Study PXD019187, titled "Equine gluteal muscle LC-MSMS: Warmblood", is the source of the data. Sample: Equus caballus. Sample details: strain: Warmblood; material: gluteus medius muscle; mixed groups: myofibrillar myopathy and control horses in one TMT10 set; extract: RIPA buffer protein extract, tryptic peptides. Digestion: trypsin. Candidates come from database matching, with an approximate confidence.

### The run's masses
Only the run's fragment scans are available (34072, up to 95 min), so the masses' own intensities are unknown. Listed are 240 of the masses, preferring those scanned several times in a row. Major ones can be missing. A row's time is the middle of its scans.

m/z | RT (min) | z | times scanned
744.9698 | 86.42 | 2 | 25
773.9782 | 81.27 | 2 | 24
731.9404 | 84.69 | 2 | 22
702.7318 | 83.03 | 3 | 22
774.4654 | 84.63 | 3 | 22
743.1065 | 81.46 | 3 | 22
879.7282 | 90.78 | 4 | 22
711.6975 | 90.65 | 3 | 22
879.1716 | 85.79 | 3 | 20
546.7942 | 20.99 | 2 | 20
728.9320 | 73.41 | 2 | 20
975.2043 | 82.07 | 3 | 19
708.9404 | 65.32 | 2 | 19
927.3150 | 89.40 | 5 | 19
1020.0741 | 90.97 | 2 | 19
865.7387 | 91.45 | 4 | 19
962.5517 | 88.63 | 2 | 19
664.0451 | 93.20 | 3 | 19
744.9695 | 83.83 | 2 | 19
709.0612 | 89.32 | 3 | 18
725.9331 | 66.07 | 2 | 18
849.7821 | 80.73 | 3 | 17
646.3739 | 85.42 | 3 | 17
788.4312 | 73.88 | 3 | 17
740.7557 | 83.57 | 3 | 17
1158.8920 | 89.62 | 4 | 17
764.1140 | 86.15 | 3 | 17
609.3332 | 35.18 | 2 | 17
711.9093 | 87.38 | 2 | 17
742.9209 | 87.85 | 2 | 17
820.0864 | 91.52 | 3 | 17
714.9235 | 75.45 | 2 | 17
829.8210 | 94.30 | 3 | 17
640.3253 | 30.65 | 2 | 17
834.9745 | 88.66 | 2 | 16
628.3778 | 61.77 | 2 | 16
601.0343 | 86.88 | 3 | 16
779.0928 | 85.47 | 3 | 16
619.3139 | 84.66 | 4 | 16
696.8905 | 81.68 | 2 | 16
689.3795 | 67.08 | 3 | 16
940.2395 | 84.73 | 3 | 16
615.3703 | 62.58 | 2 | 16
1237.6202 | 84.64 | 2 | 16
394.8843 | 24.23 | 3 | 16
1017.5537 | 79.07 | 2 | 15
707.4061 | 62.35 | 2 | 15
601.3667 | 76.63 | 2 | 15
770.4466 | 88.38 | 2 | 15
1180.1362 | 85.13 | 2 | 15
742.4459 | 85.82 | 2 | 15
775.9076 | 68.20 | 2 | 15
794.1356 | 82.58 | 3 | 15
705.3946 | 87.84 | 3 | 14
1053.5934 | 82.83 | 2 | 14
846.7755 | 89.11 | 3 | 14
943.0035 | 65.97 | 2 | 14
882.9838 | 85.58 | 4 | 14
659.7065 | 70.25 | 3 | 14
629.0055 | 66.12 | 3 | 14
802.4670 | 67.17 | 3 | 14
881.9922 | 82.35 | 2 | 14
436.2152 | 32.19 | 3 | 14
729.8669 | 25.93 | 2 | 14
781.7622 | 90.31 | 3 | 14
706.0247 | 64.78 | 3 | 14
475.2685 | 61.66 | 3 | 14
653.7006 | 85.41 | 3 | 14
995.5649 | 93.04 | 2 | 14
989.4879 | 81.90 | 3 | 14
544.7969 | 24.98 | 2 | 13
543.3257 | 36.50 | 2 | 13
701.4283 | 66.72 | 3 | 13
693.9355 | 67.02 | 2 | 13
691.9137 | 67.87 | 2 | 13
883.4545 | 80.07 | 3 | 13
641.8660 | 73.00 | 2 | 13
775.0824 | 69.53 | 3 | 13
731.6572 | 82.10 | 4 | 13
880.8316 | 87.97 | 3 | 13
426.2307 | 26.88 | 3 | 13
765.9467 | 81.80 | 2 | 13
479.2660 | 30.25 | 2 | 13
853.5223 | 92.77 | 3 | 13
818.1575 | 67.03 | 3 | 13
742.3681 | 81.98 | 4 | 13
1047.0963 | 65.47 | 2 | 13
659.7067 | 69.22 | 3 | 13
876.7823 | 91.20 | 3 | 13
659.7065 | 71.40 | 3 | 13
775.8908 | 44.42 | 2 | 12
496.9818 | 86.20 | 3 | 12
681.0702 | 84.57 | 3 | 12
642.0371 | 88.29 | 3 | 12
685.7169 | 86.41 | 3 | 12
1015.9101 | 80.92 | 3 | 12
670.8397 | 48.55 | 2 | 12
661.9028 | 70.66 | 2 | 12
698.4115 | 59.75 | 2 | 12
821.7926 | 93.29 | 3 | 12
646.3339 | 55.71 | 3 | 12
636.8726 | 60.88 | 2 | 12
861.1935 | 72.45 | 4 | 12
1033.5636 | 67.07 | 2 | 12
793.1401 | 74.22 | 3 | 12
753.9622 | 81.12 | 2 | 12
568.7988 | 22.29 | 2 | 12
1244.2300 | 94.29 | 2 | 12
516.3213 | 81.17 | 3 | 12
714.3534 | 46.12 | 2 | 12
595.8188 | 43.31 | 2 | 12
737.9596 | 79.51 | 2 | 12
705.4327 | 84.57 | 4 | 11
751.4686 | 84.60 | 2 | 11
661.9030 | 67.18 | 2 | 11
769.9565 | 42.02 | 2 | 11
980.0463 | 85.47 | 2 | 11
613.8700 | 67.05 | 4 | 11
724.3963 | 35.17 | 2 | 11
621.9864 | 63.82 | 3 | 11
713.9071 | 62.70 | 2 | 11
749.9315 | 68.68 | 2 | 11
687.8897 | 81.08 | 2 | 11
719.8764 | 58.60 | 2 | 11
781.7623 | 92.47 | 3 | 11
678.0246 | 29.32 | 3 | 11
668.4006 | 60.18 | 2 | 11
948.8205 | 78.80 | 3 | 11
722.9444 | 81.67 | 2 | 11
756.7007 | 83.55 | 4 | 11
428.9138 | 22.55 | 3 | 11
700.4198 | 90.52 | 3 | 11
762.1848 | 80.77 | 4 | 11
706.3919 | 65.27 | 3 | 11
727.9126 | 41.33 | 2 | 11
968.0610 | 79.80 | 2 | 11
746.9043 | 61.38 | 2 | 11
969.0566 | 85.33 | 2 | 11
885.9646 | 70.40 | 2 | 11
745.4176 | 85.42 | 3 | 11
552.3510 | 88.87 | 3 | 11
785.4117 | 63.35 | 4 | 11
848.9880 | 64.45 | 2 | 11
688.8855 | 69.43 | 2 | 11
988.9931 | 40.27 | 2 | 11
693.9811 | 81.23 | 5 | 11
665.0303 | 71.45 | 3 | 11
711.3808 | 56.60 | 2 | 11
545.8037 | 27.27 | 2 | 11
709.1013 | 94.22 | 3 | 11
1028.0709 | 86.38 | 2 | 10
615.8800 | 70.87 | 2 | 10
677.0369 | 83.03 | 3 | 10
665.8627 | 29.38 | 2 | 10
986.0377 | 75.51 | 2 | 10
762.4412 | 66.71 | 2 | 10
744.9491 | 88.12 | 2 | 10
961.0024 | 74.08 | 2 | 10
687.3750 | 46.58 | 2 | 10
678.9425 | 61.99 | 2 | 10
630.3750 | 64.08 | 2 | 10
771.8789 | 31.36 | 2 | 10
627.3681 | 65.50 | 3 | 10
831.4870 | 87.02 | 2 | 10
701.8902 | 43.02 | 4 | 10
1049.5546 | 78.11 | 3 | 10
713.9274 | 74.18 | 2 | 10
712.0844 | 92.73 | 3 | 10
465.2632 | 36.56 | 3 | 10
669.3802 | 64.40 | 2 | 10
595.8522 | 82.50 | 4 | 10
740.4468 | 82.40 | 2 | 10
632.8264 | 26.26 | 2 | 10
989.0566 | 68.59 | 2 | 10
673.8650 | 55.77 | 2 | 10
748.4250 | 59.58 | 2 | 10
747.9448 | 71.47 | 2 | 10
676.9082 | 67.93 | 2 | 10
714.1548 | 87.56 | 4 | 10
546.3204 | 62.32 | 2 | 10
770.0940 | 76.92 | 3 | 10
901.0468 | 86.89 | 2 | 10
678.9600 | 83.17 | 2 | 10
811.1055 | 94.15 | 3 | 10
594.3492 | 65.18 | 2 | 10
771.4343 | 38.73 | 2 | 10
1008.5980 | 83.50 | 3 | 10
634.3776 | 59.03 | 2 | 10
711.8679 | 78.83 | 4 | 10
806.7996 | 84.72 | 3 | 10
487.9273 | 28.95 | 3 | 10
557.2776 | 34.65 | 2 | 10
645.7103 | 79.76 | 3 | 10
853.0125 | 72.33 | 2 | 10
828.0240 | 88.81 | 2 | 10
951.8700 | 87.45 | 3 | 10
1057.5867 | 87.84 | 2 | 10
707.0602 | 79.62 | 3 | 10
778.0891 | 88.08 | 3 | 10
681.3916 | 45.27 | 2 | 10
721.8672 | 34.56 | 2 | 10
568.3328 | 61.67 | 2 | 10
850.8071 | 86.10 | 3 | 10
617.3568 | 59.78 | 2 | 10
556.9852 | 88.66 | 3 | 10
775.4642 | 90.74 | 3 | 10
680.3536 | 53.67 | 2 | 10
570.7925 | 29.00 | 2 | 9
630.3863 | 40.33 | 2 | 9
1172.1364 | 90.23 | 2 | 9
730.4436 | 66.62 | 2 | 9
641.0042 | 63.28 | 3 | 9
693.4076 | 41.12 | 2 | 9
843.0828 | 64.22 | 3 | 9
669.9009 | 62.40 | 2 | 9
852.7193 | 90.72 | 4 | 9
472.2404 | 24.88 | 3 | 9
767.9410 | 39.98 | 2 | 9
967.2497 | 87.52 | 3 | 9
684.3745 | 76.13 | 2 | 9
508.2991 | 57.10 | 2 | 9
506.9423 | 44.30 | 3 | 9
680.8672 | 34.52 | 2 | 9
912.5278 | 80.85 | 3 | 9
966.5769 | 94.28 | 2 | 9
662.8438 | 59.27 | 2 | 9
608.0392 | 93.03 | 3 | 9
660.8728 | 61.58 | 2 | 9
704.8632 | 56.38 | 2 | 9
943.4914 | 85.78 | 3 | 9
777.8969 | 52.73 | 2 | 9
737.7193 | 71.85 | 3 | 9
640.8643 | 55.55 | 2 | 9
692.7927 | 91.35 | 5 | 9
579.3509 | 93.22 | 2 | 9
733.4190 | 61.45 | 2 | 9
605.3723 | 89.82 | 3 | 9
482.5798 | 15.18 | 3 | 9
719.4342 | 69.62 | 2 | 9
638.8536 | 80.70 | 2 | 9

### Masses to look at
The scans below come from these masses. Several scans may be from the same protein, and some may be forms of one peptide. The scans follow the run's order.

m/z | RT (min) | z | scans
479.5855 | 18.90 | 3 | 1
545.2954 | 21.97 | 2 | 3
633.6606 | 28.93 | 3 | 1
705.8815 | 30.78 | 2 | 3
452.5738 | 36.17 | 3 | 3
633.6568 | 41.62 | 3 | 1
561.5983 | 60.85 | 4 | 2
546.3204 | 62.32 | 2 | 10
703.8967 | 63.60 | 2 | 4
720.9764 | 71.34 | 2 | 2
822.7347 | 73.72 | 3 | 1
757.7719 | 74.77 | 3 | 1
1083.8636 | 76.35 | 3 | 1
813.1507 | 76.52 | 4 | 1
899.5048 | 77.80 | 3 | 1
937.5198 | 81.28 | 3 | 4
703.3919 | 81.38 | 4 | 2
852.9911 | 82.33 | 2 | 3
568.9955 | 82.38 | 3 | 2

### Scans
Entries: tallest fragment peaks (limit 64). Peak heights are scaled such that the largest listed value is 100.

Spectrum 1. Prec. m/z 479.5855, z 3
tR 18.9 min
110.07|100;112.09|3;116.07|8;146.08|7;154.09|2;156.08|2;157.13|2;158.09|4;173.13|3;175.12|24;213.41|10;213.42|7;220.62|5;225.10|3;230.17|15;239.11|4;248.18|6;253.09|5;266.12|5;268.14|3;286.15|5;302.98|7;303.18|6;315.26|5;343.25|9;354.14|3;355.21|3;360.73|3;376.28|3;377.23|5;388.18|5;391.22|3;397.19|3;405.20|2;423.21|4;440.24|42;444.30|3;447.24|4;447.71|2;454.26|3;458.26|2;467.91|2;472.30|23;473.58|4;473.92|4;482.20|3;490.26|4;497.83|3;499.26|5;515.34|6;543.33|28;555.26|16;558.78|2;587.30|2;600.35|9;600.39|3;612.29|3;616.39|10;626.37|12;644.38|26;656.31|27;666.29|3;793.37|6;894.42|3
Fragment annotation: 110.07 = imm H, 112.09 = imm R-NH3, 158.09 = y1-NH3, 175.12 = y1, 220.62 = y3++, 225.10 = internal-DH-CO, 230.17 = tag ion, 239.11 = internal-TH, 253.09 = internal-DH, 266.12 = internal-HQ, 286.15 = y2-NH3, 303.18 = y2, 315.26 = a1, 343.25 = b1, 354.14 = internal-HTD, 388.18 = y6-H2O++, 391.22 = b5++, 397.19 = y6++, 423.21 = y3-NH3, 440.24 = y3, 444.30 = a2, 447.71 = y7++, 472.30 = b2, 473.58 = p-H2O+++, 473.92 = p-H2O+++ iso1, 482.20 = internal-TDHQ, 490.26 = b7-H2O++, 499.26 = b7++, 515.34 = a3, 543.33 = b3, 555.26 = y4, 558.78 = b8-H2O++, 616.39 = a4, 626.37 = b4-H2O, 644.38 = b4, 656.31 = y5, 793.37 = y6, 894.42 = y7
Candidate: (tmt)-LEATHTDHQR (99%)
Protein: CAP-Gly domain containing linker protein 1 (CLIP1, A0A3Q2HLV0)

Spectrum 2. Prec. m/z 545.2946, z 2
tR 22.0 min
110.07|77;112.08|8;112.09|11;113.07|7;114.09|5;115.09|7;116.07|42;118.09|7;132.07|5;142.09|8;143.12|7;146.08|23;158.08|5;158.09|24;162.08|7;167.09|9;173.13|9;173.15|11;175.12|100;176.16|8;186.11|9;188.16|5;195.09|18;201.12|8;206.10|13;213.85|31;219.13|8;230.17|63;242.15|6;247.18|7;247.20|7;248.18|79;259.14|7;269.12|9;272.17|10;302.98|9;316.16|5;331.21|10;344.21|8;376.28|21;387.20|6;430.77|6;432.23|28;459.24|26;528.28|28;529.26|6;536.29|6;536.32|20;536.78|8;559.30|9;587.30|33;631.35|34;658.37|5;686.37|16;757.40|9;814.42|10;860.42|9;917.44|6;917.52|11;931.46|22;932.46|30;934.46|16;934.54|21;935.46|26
Fragment annotation: 112.09 = imm R-NH3, 158.09 = y1-NH3, 175.12 = y1, 230.17 = tag ion, 242.15 = internal-AVA, 259.14 = y2-NH3, 316.16 = y3-NH3, 344.21 = b1, 387.20 = y4-NH3, 459.24 = b2, 536.29 = p-H2O++, 536.78 = p-NH3++, 559.30 = a4, 587.30 = b4, 631.35 = y7, 658.37 = a5, 686.37 = b5, 757.40 = b6, 814.42 = b7
Candidate: (tmt)-NDGAVAGTR (99%)
Protein: CAP-Gly domain containing linker protein 1 (CLIP1, A0A3Q2HLV0)

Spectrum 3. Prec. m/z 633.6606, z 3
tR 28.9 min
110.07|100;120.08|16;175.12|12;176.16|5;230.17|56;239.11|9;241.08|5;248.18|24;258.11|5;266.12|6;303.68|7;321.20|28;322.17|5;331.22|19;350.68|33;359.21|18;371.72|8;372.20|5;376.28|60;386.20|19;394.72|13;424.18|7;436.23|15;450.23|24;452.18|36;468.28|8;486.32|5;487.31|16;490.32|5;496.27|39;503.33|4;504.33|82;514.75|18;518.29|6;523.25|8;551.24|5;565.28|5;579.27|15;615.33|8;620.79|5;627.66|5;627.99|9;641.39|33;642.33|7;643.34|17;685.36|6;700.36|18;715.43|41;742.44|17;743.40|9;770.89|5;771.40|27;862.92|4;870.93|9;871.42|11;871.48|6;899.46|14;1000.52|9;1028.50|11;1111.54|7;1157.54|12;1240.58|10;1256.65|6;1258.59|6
Fragment annotation: 110.07 = imm H, 120.08 = imm F, 230.17 = tag ion, 239.11 = internal-TH, 258.11 = internal-QE, 266.12 = internal-HQ, 321.20 = y3++, 322.17 = b3++, 331.22 = a1, 350.68 = b4++, 359.21 = b1, 371.72 = y4++, 376.28 = y1, 386.20 = b5++, 450.23 = b6++, 468.28 = a2, 486.32 = y2-H2O, 487.31 = y2-NH3, 496.27 = b2, 504.33 = y2, 514.75 = b7++, 579.27 = b8++, 620.79 = b9-H2O++, 627.66 = p-H2O+++, 627.99 = p-NH3+++, 641.39 = y3, 643.34 = b3, 700.36 = b4, 742.44 = y4, 743.40 = a5, 770.89 = y11++, 771.40 = b5, 871.48 = y5, 899.46 = b6, 1000.52 = y6, 1028.50 = b7, 1157.54 = b8, 1240.58 = b9-H2O, 1256.65 = y9, 1258.59 = b9
Candidate: (tmt)-EHFGAQEETHQK(tmt) (99%)
Protein: CAP-Gly domain containing linker protein 1 (CLIP1, A0A3Q2HLV0)

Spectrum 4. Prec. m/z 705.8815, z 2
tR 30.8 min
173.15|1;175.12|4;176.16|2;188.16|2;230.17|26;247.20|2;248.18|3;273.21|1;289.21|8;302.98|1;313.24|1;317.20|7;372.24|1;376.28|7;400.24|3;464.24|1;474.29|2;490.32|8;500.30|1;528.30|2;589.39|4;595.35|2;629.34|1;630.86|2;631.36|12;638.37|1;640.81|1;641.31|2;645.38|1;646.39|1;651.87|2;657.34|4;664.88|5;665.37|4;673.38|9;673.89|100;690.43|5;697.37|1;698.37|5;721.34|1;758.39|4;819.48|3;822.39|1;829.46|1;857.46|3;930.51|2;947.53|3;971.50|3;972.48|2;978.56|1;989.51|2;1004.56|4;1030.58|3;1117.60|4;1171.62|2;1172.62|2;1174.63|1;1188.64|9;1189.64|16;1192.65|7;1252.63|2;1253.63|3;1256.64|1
Fragment annotation: 230.17 = tag ion, 289.21 = a1, 317.20 = b1, 376.28 = y1, 400.24 = b2-CH4SO, 464.24 = b2, 490.32 = y2, 528.30 = b3-CH4SO, 589.39 = y3, 657.34 = b4-CH4SO, 673.89 = p-CH4SO++, 690.43 = y4, 697.37 = p-NH3++, 721.34 = b4, 758.39 = b5-CH4SO, 819.48 = y5, 822.39 = b5, 857.46 = b6-CH4SO, 930.51 = y6-NH3, 947.53 = y6, 971.50 = b7-CH4SO, 1030.58 = y7-CH4SO
Candidate: (tmt)-SM(ox)QETVNK(tmt) (99%)
Protein: CAP-Gly domain containing linker protein 1 (CLIP1, A0A3Q2HLV0)

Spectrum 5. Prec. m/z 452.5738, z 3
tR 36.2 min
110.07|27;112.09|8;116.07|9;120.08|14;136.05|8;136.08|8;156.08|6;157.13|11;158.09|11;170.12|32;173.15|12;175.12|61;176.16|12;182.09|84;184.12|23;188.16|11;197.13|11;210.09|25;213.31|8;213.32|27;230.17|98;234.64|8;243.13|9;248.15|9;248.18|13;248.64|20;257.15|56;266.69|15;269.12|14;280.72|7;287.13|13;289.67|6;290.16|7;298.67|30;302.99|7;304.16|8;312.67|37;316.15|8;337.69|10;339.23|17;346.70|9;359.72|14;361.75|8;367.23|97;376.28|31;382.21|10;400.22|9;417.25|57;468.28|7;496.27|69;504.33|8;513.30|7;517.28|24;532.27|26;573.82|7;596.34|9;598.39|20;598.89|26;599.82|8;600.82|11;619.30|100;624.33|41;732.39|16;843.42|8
Fragment annotation: 110.07 = imm H, 112.09 = imm R-NH3, 158.09 = y1-NH3, 175.12 = y1, 184.12 = b1++, 230.17 = tag ion, 243.13 = internal-LE, 248.64 = b2++, 287.13 = y2-NH3, 304.16 = y2, 312.67 = b3++, 316.15 = internal-ISD, 339.23 = a1, 367.23 = b1, 400.22 = y3-NH3, 417.25 = y3, 468.28 = a2, 496.27 = b2, 532.27 = y4, 596.34 = a3, 619.30 = y5, 624.33 = b3, 732.39 = y6, 843.42 = y7-NH3
Candidate: (tmt)-HEQISDLER (99%)
Protein: Tripeptidyl-peptidase 2 (TPP2, A0A3Q2KK21)

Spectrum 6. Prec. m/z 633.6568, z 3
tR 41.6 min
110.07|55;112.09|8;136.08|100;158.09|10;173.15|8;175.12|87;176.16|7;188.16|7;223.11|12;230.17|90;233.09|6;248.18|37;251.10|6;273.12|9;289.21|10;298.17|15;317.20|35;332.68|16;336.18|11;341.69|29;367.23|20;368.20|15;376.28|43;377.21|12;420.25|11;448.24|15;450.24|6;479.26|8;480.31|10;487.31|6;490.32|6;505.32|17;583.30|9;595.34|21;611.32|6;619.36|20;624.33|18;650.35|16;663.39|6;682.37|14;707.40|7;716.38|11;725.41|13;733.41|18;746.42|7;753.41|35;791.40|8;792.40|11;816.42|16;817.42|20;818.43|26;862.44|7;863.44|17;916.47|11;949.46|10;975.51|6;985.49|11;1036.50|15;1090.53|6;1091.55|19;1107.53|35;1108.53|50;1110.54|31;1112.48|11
Fragment annotation: 110.07 = imm H, 136.08 = imm Y, 230.17 = tag ion, 298.17 = b3++, 332.68 = b4-H2O++, 341.69 = b4++, 367.23 = b1, 368.20 = b5-H2O++, 376.28 = y1, 377.21 = b5++, 480.31 = b2, 487.31 = y2-H2O, 505.32 = y2, 595.34 = b3, 619.36 = y3, 682.37 = b4, 716.38 = y4-NH3, 725.41 = a5, 733.41 = y4, 753.41 = b5, 916.47 = b6, 985.49 = b7-H2O
Candidate: (tmt)-HIDSAYSYNNEK(tmt) (99%)
Protein: Aldo-keto reductase family 1 member C23-like protein (PGFS, Q6W8P9)

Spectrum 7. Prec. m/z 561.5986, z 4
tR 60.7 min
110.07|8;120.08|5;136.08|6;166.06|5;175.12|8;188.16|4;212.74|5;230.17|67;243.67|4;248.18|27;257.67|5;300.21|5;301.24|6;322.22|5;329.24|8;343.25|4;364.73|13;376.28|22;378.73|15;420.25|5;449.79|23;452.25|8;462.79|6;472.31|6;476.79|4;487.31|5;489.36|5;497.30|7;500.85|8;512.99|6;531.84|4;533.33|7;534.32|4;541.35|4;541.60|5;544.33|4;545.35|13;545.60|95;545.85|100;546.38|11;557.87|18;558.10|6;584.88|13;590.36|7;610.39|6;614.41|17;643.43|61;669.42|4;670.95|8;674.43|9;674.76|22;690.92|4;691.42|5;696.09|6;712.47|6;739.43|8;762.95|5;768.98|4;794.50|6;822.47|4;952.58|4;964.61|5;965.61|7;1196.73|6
Fragment annotation: 230.17 = tag ion, 257.67 = b2++, 322.22 = y4++, 376.28 = y1, 378.73 = b4++, 452.25 = b5++, 489.36 = y2, 497.30 = b2-NH3, 500.85 = y5++, 534.32 = b9+++, 545.60 = p-CH4SO++++, 545.85 = p-CH4SO++++ iso1, 546.38 = y3, 557.87 = y6++, 610.39 = b3-NH3, 614.41 = y7++, 643.43 = y4, 670.95 = y8++, 739.43 = b4-NH3, 952.58 = b6-CH4SO
Candidate: (tmt)-RQLEM(ox)ILNK(tmt)PGLK(tmt) (99%)
Protein: Aldo-keto reductase family 1 member C23-like protein (PGFS, Q6W8P9) (or a close relative)

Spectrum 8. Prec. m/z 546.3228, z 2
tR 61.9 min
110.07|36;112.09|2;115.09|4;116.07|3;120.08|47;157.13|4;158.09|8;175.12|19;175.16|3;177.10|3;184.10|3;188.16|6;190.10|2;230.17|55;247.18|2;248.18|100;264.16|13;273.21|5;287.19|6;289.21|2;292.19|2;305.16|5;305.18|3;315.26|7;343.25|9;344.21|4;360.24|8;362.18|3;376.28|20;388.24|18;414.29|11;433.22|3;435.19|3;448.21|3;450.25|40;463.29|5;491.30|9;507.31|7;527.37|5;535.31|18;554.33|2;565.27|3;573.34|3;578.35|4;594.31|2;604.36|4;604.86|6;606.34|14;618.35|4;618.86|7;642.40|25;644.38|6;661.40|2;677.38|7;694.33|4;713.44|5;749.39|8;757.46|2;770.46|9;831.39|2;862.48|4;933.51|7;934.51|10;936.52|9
Fragment annotation: 112.09 = imm R-NH3, 120.08 = imm F, 158.09 = y1-NH3, 175.12 = y1, 230.17 = tag ion, 305.16 = y2-NH3, 315.26 = a1, 343.25 = b1, 362.18 = y3-NH3, 414.29 = b2, 433.22 = y4-NH3, 450.25 = y4, 527.37 = b3, 565.27 = y5, 642.40 = b4, 713.44 = b5, 749.39 = y7, 770.46 = b6
Candidate: (tmt)-LAIDAGFR (99%)
Protein: Aldo-keto reductase family 1 member C23-like protein (PGFS, Q6W8P9)

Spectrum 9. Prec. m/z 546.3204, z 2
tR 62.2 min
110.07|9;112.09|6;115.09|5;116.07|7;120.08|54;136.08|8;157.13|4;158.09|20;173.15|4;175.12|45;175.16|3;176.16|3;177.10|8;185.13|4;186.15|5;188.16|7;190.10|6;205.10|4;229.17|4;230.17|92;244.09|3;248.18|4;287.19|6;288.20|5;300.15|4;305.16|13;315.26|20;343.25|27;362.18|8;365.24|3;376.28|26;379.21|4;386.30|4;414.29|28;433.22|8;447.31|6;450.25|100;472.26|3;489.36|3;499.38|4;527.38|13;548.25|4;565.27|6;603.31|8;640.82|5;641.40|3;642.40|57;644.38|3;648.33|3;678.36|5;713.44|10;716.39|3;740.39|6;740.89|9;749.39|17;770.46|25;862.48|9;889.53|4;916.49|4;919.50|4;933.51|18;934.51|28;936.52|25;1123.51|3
The same precursor as scan 8 and at about the same time. The peaks in common include that scan's b3, b4, b5, b6, y1, y4, y5 and y7.
Fragment annotation: 112.09 = imm R-NH3, 120.08 = imm F, 157.13 = internal-AI-CO, 158.09 = y1-NH3, 175.12 = y1, 177.10 = internal-GF-CO, 185.13 = internal-AI, 205.10 = internal-GF, 230.17 = tag ion, 244.09 = internal-DAG, 300.15 = internal-AID, 305.16 = y2-NH3, 315.26 = a1, 343.25 = b1, 362.18 = y3-NH3, 379.21 = y3, 386.30 = a2, 414.29 = b2, 433.22 = y4-NH3, 450.25 = y4, 499.38 = a3, 527.38 = b3, 548.25 = y5-NH3, 565.27 = y5, 642.40 = b4, 678.36 = y6, 713.44 = b5, 749.39 = y7, 770.46 = b6
Candidate: (tmt)-LAIDAGFR (99%)
Protein: Aldo-keto reductase family 1 member C23-like protein (PGFS, Q6W8P9)

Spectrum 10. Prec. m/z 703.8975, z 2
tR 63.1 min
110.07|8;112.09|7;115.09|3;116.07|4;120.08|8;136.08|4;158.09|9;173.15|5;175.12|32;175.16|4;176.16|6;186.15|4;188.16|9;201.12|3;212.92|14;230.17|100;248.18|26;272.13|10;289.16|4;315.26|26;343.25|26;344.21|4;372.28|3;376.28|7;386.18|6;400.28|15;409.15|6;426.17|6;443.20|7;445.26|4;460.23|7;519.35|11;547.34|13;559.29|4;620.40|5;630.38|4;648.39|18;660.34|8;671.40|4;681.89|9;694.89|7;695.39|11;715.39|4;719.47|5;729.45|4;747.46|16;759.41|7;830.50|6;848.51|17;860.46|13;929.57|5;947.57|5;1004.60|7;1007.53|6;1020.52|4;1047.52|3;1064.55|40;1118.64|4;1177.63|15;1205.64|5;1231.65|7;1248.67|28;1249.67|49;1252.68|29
Fragment annotation: 112.09 = imm R-NH3, 120.08 = imm F, 158.09 = y1-NH3, 175.12 = y1, 201.12 = internal-TV, 230.17 = tag ion, 272.13 = y2-NH3, 289.16 = y2, 315.26 = a1, 343.25 = b1, 372.28 = a2, 386.18 = y3-NH3, 400.28 = b2, 443.20 = y4-NH3, 460.23 = y4, 519.35 = a3, 547.34 = b3, 559.29 = y5, 620.40 = a4, 630.38 = b4-H2O, 648.39 = b4, 660.34 = y6, 694.89 = p-H2O++, 695.39 = p-NH3++, 719.47 = a5, 729.45 = b5-H2O, 747.46 = b5, 759.41 = y7, 830.50 = b6-H2O, 848.51 = b6, 860.46 = y8, 929.57 = b7-H2O, 947.57 = b7, 1004.60 = b8, 1007.53 = y9, 1047.52 = y10-NH3, 1064.55 = y10, 1118.64 = b9
Candidate: (tmt)-LGFTVTVGNNR (99%)
Protein: Tripeptidyl-peptidase 2 (TPP2, A0A3Q2KK21)

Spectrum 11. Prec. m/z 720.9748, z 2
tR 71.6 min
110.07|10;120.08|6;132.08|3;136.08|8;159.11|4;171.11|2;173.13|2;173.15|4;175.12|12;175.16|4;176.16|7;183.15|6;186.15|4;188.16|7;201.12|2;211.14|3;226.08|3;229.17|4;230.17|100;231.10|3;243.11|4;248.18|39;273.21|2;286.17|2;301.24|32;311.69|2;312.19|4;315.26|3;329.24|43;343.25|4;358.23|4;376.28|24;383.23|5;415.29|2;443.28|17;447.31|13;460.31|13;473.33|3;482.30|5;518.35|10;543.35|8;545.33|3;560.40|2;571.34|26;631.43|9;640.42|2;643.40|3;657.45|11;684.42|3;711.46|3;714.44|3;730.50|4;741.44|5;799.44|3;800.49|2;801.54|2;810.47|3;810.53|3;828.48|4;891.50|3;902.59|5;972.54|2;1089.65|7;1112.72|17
Fragment annotation: 230.17 = tag ion, 286.17 = internal-ITA, 301.24 = a1, 312.19 = internal-PIT, 329.24 = b1, 376.28 = y1, 383.23 = internal-PITA, 443.28 = y7-NH3++, 447.31 = y2, 482.30 = internal-PITAV, 518.35 = y3, 631.43 = y4, 640.42 = b4, 711.46 = b5, 730.50 = y5, 801.54 = y6, 810.53 = b6, 902.59 = y7, 1112.72 = y9
Candidate: (tmt)-VPITAVIAAK(tmt) (99%)
Protein: Tripeptidyl-peptidase 2 (TPP2, A0A3Q2KK21)

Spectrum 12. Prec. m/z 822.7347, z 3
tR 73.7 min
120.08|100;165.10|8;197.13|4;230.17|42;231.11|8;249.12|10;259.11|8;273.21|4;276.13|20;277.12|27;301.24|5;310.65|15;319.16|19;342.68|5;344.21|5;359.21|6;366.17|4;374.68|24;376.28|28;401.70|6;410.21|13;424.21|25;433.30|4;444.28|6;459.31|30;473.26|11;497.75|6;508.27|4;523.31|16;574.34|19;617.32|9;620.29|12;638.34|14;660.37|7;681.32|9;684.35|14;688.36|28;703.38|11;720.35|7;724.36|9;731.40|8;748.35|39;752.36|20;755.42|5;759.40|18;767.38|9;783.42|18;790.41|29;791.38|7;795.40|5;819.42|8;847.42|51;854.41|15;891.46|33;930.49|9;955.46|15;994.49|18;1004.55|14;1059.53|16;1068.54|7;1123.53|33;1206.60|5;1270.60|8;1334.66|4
Fragment annotation: 120.08 = imm F, 230.17 = tag ion, 359.21 = b1, 376.28 = y1, 459.31 = y2-CH4SO, 473.26 = b2, 523.31 = y2, 574.34 = y3-CH4SO, 620.29 = b3, 638.34 = y3, 684.35 = b4-CH4SO, 703.38 = y4-CH4SO, 720.35 = a4, 748.35 = b4, 767.38 = y4, 783.42 = b5-CH4SO, 790.41 = y5-CH4SO, 819.42 = a5, 847.42 = b5, 854.41 = y5, 891.46 = y6-CH4SO, 930.49 = b6-CH4SO, 955.46 = y6, 994.49 = b6, 1004.55 = y7-CH4SO, 1059.53 = b7-CH4SO, 1068.54 = y7, 1123.53 = b7, 1206.60 = b8-CH4SO, 1270.60 = b8, 1334.66 = b9-CH4SO
Candidate: (tmt)-ENM(ox)QVFEFQLTSEDM(ox)K(tmt) (99%)
Protein: Aldo-keto reductase family 1 member C23-like protein (PGFS, Q6W8P9)

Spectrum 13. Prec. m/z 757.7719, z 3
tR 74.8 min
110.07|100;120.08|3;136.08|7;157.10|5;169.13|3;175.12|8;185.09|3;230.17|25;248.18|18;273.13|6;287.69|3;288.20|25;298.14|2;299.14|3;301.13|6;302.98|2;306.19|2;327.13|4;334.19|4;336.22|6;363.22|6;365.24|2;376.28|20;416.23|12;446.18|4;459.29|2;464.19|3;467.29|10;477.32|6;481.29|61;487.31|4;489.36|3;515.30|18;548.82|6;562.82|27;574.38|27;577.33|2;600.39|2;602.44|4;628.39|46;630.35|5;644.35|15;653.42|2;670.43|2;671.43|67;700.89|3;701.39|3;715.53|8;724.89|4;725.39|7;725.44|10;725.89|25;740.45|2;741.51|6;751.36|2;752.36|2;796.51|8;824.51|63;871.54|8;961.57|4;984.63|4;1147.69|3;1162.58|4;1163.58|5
Fragment annotation: 110.07 = imm H, 136.08 = imm Y, 157.10 = internal-SP-CO, 185.09 = internal-SP, 230.17 = tag ion, 273.13 = internal-HY-CO, 287.69 = y3++, 299.14 = internal-YY-CO, 301.13 = internal-HY, 327.13 = internal-YY, 334.19 = internal-PVH, 336.22 = y4++, 376.28 = y1, 416.23 = b2, 464.19 = internal-HYY, 477.32 = y2, 481.29 = b7++, 487.31 = a3, 515.30 = b3, 562.82 = b8++, 574.38 = y3, 600.39 = a4, 628.39 = b4, 644.35 = b9++, 653.42 = y4-H2O, 671.43 = y4, 700.89 = b10++, 701.39 = b10++ iso1, 725.44 = b5, 740.45 = y5-H2O, 796.51 = a6, 824.51 = b6, 871.54 = y6, 961.57 = b7, 984.63 = y7, 1147.69 = y8
Candidate: (tmt)-ADVIPVHYYLISPPTK(tmt) (99%)
Protein: Tripeptidyl-peptidase 2 (TPP2, A0A3Q2KK21)

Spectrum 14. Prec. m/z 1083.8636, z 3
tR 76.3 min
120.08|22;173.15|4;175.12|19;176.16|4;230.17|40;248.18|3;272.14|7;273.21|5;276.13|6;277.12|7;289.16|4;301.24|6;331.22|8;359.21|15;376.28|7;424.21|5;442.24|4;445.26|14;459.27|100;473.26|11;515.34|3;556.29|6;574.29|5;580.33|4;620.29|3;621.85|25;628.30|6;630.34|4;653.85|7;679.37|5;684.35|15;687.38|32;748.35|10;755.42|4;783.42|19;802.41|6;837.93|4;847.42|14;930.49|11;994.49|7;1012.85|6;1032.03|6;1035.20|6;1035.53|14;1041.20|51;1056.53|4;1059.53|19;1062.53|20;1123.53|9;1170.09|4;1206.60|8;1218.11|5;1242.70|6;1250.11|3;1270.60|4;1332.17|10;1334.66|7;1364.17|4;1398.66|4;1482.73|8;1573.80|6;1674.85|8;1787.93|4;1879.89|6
Compared with scan 12, this peptide measures about 783.39 Da heavier. The peaks in common include that scan's b1, b2, b3, b4, b5, b6, b7 and b8.
Fragment annotation: 120.08 = imm F, 175.12 = y1, 230.17 = tag ion, 272.14 = y2-NH3, 276.13 = internal-FQ, 277.12 = internal-FE, 289.16 = y2, 331.22 = a1, 359.21 = b1, 442.24 = y4-NH3, 445.26 = a2, 459.27 = y4, 473.26 = b2, 556.29 = b3-CH4SO, 574.29 = y5, 580.33 = y8++, 620.29 = b3, 621.85 = y9-CH4SO++, 653.85 = y9++, 684.35 = b4-CH4SO, 687.38 = y6, 748.35 = b4, 783.42 = b5-CH4SO, 802.41 = y7, 847.42 = b5, 930.49 = b6-CH4SO, 994.49 = b6, 1059.53 = b7-CH4SO, 1062.53 = p-CH4SO+++, 1123.53 = b7, 1206.60 = b8-CH4SO, 1242.70 = y9-CH4SO, 1270.60 = b8, 1334.66 = b9-CH4SO, 1398.66 = b9, 1573.80 = y12-CH4SO, 1674.85 = y13-CH4SO, 1787.93 = y14-CH4SO, 1879.89 = b14-CH4SO
Candidate: (tmt)-ENM(ox)QVFEFQLTSEDM(ox)K(tmt)DLDGLNR (99%)
Protein: Aldo-keto reductase family 1 member C23-like protein (PGFS, Q6W8P9)

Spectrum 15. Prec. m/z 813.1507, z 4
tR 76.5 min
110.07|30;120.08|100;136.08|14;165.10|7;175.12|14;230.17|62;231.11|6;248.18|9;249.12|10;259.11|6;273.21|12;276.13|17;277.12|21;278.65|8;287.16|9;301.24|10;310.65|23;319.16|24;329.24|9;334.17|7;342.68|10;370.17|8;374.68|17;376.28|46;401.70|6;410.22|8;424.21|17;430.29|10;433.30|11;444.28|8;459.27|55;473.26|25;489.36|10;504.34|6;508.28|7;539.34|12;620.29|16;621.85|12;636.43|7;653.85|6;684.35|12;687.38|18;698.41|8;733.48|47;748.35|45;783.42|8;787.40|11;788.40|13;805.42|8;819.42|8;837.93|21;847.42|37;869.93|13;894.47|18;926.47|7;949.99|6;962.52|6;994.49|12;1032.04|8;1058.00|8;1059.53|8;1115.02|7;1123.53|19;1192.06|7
Same neutral mass as scan 14, in a different charge state and at about the same time. Recurring here: scan 14's b4, b5, b6, b7, y1, y4, y6 and y9++.
Fragment annotation: 120.08 = imm F, 175.12 = y1, 230.17 = tag ion, 401.70 = y7++, 459.27 = y4, 473.26 = b2, 620.29 = b3, 621.85 = y9-CH4SO++, 653.85 = y9++, 684.35 = b4-CH4SO, 687.38 = y6, 748.35 = b4, 783.42 = b5-CH4SO, 837.93 = y13-CH4SO++, 847.42 = b5, 869.93 = y13++, 894.47 = y14-CH4SO++, 926.47 = y14++, 994.49 = b6, 1059.53 = b7-CH4SO, 1123.53 = b7
Candidate: (tmt)-ENM(ox)QVFEFQLTSEDM(ox)K(tmt)DLDGLNR (99%)
Protein: Aldo-keto reductase family 1 member C23-like protein (PGFS, Q6W8P9)

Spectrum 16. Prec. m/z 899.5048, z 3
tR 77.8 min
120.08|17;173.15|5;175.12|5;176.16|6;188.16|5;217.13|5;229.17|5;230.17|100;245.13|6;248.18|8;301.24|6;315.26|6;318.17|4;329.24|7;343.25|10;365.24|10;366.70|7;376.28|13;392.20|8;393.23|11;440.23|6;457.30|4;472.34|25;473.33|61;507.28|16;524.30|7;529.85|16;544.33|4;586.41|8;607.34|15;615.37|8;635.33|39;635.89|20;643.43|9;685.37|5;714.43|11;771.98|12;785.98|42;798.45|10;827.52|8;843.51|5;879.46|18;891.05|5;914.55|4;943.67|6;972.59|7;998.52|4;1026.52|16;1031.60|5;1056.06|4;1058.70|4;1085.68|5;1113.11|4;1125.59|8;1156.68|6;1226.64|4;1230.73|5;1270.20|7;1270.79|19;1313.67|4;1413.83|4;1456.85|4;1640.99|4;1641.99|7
Fragment annotation: 120.08 = imm F, 217.13 = internal-PF-CO, 230.17 = tag ion, 245.13 = internal-PF, 365.24 = a1, 376.28 = y1, 392.20 = internal-PFF, 393.23 = b1, 472.34 = y4++, 473.33 = y2, 507.28 = b2, 529.85 = y5++, 586.41 = y3, 607.34 = a3, 635.33 = b3, 635.89 = y7++, 685.37 = internal-PDDK(tmt), 798.45 = internal-PDDK(tmt)I, 879.46 = b5, 943.67 = y4, 1026.52 = b6, 1031.60 = y14++, 1056.06 = b14++, 1058.70 = y5, 1125.59 = b7, 1226.64 = b8, 1270.79 = y7, 1313.67 = b9
Candidate: (tmt)-YNQPFFVTSLPDDK(tmt)IPK(tmt) (99%)
Protein: Tripeptidyl-peptidase 2 (TPP2, A0A3Q2KK21)
Looks chimeric with: (tmt)-LGGSAVISLEGK(tmt)PL, charge 2, m/z 900.05; its peaks: 457.30 = b3, 544.33 = b4, 615.37 = b5, 643.43 = y4, 714.43 = b6, 827.52 = b7, 914.55 = b8, 972.59 = y7, 1085.68 = y8, 1156.68 = b10, 1456.85 = y13

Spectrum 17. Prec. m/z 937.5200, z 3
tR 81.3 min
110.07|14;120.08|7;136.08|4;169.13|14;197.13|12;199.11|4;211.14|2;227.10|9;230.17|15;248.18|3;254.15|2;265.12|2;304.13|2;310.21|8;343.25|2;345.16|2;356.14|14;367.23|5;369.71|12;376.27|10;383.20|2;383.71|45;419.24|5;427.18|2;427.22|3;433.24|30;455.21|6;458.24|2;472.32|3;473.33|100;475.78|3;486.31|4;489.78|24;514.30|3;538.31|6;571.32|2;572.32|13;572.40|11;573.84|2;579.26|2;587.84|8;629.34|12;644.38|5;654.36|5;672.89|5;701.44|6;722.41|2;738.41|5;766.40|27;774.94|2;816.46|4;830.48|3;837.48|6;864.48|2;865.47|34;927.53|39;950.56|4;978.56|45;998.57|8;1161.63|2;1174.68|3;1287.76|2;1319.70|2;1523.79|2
Fragment annotation: 110.07 = imm H, 120.08 = imm F, 136.08 = imm Y, 169.13 = internal-PV-CO, 197.13 = internal-PV, 199.11 = internal-PE-CO, 211.14 = internal-IP, 227.10 = internal-PE, 230.17 = tag ion, 265.12 = internal-TY, 310.21 = internal-VIP, 343.25 = b1, 356.14 = internal-PEE, 367.23 = internal-PVLG, 376.27 = y1, 383.71 = b5++, 427.18 = internal-APEE, 433.24 = b6++, 455.21 = internal-PEEV, 473.33 = y2, 489.78 = b7++, 514.30 = internal-PVLGF, 538.31 = b8++, 571.32 = internal-PVLGFG, 572.32 = b3, 572.40 = y3, 587.84 = b9++, 629.34 = b4, 644.38 = b10++, 672.89 = b11++, 701.44 = y4, 738.41 = a5, 766.40 = b5, 774.94 = b13++, 816.46 = b14-H2O++, 830.48 = y5, 837.48 = a6, 865.47 = b6, 927.53 = y6, 950.56 = a7, 978.56 = b7, 998.57 = y7, 1161.63 = y8, 1174.68 = b9, 1287.76 = b10, 1319.70 = y10, 1523.79 = y12
Candidate: (tmt)-LNDGHVIPVLGFGTYAPEEVPK(tmt) (99%)
Protein: Aldo-keto reductase family 1 member C23-like protein (PGFS, Q6W8P9)

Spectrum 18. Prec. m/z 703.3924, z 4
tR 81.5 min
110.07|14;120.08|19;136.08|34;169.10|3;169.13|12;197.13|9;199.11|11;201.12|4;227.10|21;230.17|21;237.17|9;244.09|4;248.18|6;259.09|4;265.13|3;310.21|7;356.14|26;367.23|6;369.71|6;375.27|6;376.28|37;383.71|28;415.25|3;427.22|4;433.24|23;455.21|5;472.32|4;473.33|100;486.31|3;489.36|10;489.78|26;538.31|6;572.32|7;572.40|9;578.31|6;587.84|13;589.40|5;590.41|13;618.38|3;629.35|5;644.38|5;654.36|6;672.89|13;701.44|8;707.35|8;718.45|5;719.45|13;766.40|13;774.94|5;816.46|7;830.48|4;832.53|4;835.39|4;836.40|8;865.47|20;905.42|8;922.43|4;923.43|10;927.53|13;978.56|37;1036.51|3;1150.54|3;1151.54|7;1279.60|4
The same neutral mass as scan 17, at another charge and at about the same time. The peaks in common include that scan's b11++, b13++, y1, y2, y3, y4, y5 and y6.
Fragment annotation: 110.07 = imm H, 120.08 = imm F, 136.08 = imm Y, 169.10 = internal-AP, 169.13 = internal-PV-CO, 197.13 = internal-PV, 199.11 = internal-PE-CO, 227.10 = internal-PE, 230.17 = tag ion, 237.17 = y2++, 259.09 = internal-EE, 310.21 = internal-VIP, 356.14 = internal-PEE, 367.23 = internal-PVLG, 376.28 = y1, 383.71 = b5++, 433.24 = b6++, 455.21 = internal-PEEV, 473.33 = y2, 489.78 = b7++, 538.31 = b8++, 572.32 = b3, 572.40 = y3, 587.84 = b9++, 629.35 = b4, 644.38 = b10++, 672.89 = b11++, 701.44 = y4, 766.40 = b5, 774.94 = b13++, 816.46 = b14-H2O++, 830.48 = y5, 865.47 = b6, 927.53 = y6, 978.56 = b7
Candidate: (tmt)-LNDGHVIPVLGFGTYAPEEVPK(tmt) (99%)
Protein: Aldo-keto reductase family 1 member C23-like protein (PGFS, Q6W8P9)
Looks chimeric with: (tmt)-NAYEESLDQLETLK(tmt), charge 3, m/z 704.38; its peaks: 415.25 = b2, 489.36 = y2, 578.31 = b3, 590.41 = y3, 707.35 = b4, 719.45 = y4, 832.53 = y5, 836.40 = b5, 923.43 = b6, 1036.51 = b7, 1151.54 = b8, 1279.60 = b9

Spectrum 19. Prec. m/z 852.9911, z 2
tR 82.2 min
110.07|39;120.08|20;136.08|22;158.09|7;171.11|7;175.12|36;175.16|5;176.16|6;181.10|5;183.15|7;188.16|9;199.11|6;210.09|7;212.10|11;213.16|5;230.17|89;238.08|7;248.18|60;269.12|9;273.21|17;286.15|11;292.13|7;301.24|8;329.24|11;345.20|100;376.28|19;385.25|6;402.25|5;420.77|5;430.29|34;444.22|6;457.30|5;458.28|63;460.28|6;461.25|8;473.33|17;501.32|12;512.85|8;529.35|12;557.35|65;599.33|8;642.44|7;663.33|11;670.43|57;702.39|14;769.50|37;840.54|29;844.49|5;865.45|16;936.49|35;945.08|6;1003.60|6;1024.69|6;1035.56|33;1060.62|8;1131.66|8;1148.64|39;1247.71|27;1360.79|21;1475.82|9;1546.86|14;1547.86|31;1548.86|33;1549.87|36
Fragment annotation: 136.08 = imm Y, 158.09 = y1-NH3, 171.11 = internal-VA, 175.12 = y1, 213.16 = internal-IV, 230.17 = tag ion, 286.15 = y2-NH3, 292.13 = internal-AYG, 345.20 = b1, 430.29 = a2, 444.22 = y4-NH3, 458.28 = b2, 461.25 = y4, 529.35 = a3, 557.35 = b3, 642.44 = a4, 670.43 = b4, 702.39 = y7, 769.50 = b5, 840.54 = b6, 865.45 = y8, 936.49 = y9, 1003.60 = b7, 1035.56 = y10, 1060.62 = b8, 1131.66 = b9, 1148.64 = y11, 1247.71 = y12, 1360.79 = y13
Candidate: (tmt)-DIVLVAYGALGTQR (99%)
Protein: Aldo-keto reductase family 1 member C23-like protein (PGFS, Q6W8P9)

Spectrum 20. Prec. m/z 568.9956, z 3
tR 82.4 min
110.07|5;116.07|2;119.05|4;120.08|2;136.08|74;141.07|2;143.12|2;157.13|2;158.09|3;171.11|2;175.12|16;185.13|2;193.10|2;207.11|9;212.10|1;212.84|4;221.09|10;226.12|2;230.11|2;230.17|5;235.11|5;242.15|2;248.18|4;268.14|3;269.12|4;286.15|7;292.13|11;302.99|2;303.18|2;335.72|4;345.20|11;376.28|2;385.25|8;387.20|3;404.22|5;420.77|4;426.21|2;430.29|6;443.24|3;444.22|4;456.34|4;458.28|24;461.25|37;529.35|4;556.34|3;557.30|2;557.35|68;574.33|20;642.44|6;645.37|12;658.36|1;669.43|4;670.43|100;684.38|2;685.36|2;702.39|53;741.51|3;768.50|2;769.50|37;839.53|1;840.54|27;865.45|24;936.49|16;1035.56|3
The same neutral mass as scan 19, in a different charge state and at about the same time. Recurring here: that scan's b5, b6, y1, y4, y7, y8, y9 and y10.
Fragment annotation: 136.08 = imm Y, 143.12 = internal-VA-CO, 157.13 = internal-AL-CO, 158.09 = y1-NH3, 171.11 = internal-VA, 175.12 = y1, 185.13 = internal-AL, 193.10 = internal-YG-CO, 207.11 = internal-AY-CO, 212.10 = internal-TQ-H2O, 221.09 = internal-YG, 230.11 = internal-TQ, 230.17 = tag ion, 235.11 = internal-AY, 242.15 = internal-GAL, 286.15 = y2-NH3, 292.13 = internal-AYG, 303.18 = y2, 345.20 = b1, 387.20 = y3-NH3, 404.22 = y3, 430.29 = a2, 443.24 = y4-H2O, 444.22 = y4-NH3, 458.28 = b2, 461.25 = y4, 529.35 = a3, 557.30 = y5-NH3, 557.35 = b3, 574.33 = y5, 642.44 = a4, 645.37 = y6, 670.43 = b4, 684.38 = y7-H2O, 685.36 = y7-NH3, 702.39 = y7, 741.51 = a5, 769.50 = b5, 840.54 = b6, 865.45 = y8, 936.49 = y9, 1035.56 = y10
Candidate: (tmt)-DIVLVAYGALGTQR (99%)
Protein: Aldo-keto reductase family 1 member C23-like protein (PGFS, Q6W8P9)

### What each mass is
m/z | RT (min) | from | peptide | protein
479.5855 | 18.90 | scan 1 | (tmt)-LEATHTDHQR | CLIP1
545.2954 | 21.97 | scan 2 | (tmt)-NDGAVAGTR | CLIP1
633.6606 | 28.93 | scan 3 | (tmt)-EHFGAQEETHQK(tmt) | CLIP1
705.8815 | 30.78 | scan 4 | (tmt)-SM(ox)QETVNK(tmt) | CLIP1
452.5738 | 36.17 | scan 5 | (tmt)-HEQISDLER | TPP2
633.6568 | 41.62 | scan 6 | (tmt)-HIDSAYSYNNEK(tmt) | PGFS
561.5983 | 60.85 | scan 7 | (tmt)-RQLEM(ox)ILNK(tmt)PGLK(tmt) | PGFS (or a close relative)
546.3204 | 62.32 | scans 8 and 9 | (tmt)-LAIDAGFR | PGFS
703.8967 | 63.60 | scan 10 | (tmt)-LGFTVTVGNNR | TPP2
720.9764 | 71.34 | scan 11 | (tmt)-VPITAVIAAK(tmt) | TPP2
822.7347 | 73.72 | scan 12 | (tmt)-ENM(ox)QVFEFQLTSEDM(ox)K(tmt) | PGFS
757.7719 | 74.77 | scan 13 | (tmt)-ADVIPVHYYLISPPTK(tmt) | TPP2
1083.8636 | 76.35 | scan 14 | (tmt)-ENM(ox)QVFEFQLTSEDM(ox)K(tmt)DLDGLNR | PGFS
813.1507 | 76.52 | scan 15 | (tmt)-ENM(ox)QVFEFQLTSEDM(ox)K(tmt)DLDGLNR | PGFS
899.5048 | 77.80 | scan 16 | (tmt)-YNQPFFVTSLPDDK(tmt)IPK(tmt) | TPP2
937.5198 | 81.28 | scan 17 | (tmt)-LNDGHVIPVLGFGTYAPEEVPK(tmt) | PGFS
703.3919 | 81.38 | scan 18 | (tmt)-LNDGHVIPVLGFGTYAPEEVPK(tmt) | PGFS
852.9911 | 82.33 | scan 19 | (tmt)-DIVLVAYGALGTQR | PGFS
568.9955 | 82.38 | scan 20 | (tmt)-DIVLVAYGALGTQR | PGFS

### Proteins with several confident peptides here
- Scans 1, 2, 3 and 4: 4 peptides of CAP-Gly domain containing linker protein 1 (CLIP1, A0A3Q2HLV0). These scans cover residues 253-261, 513-522, 529-540 and 827-834 of its 2148 residues.
- Scans 5, 10, 11, 13 and 16: 5 peptides of Tripeptidyl-peptidase 2 (TPP2, A0A3Q2KK21). These scans cover residues 489-499, 597-606, 862-870, 913-929 and 952-967 of its 1217 residues.
- Scans 6, 7, 8, 9, 12, 14, 15, 17, 18, 19 and 20: 7 peptides of Aldo-keto reductase family 1 member C23-like protein (PGFS, Q6W8P9). These scans cover residues 10-31, 40-59, 171-183, 210-223 and 279-301 of its 323 residues. 1 of the peptides could also come from a close relative.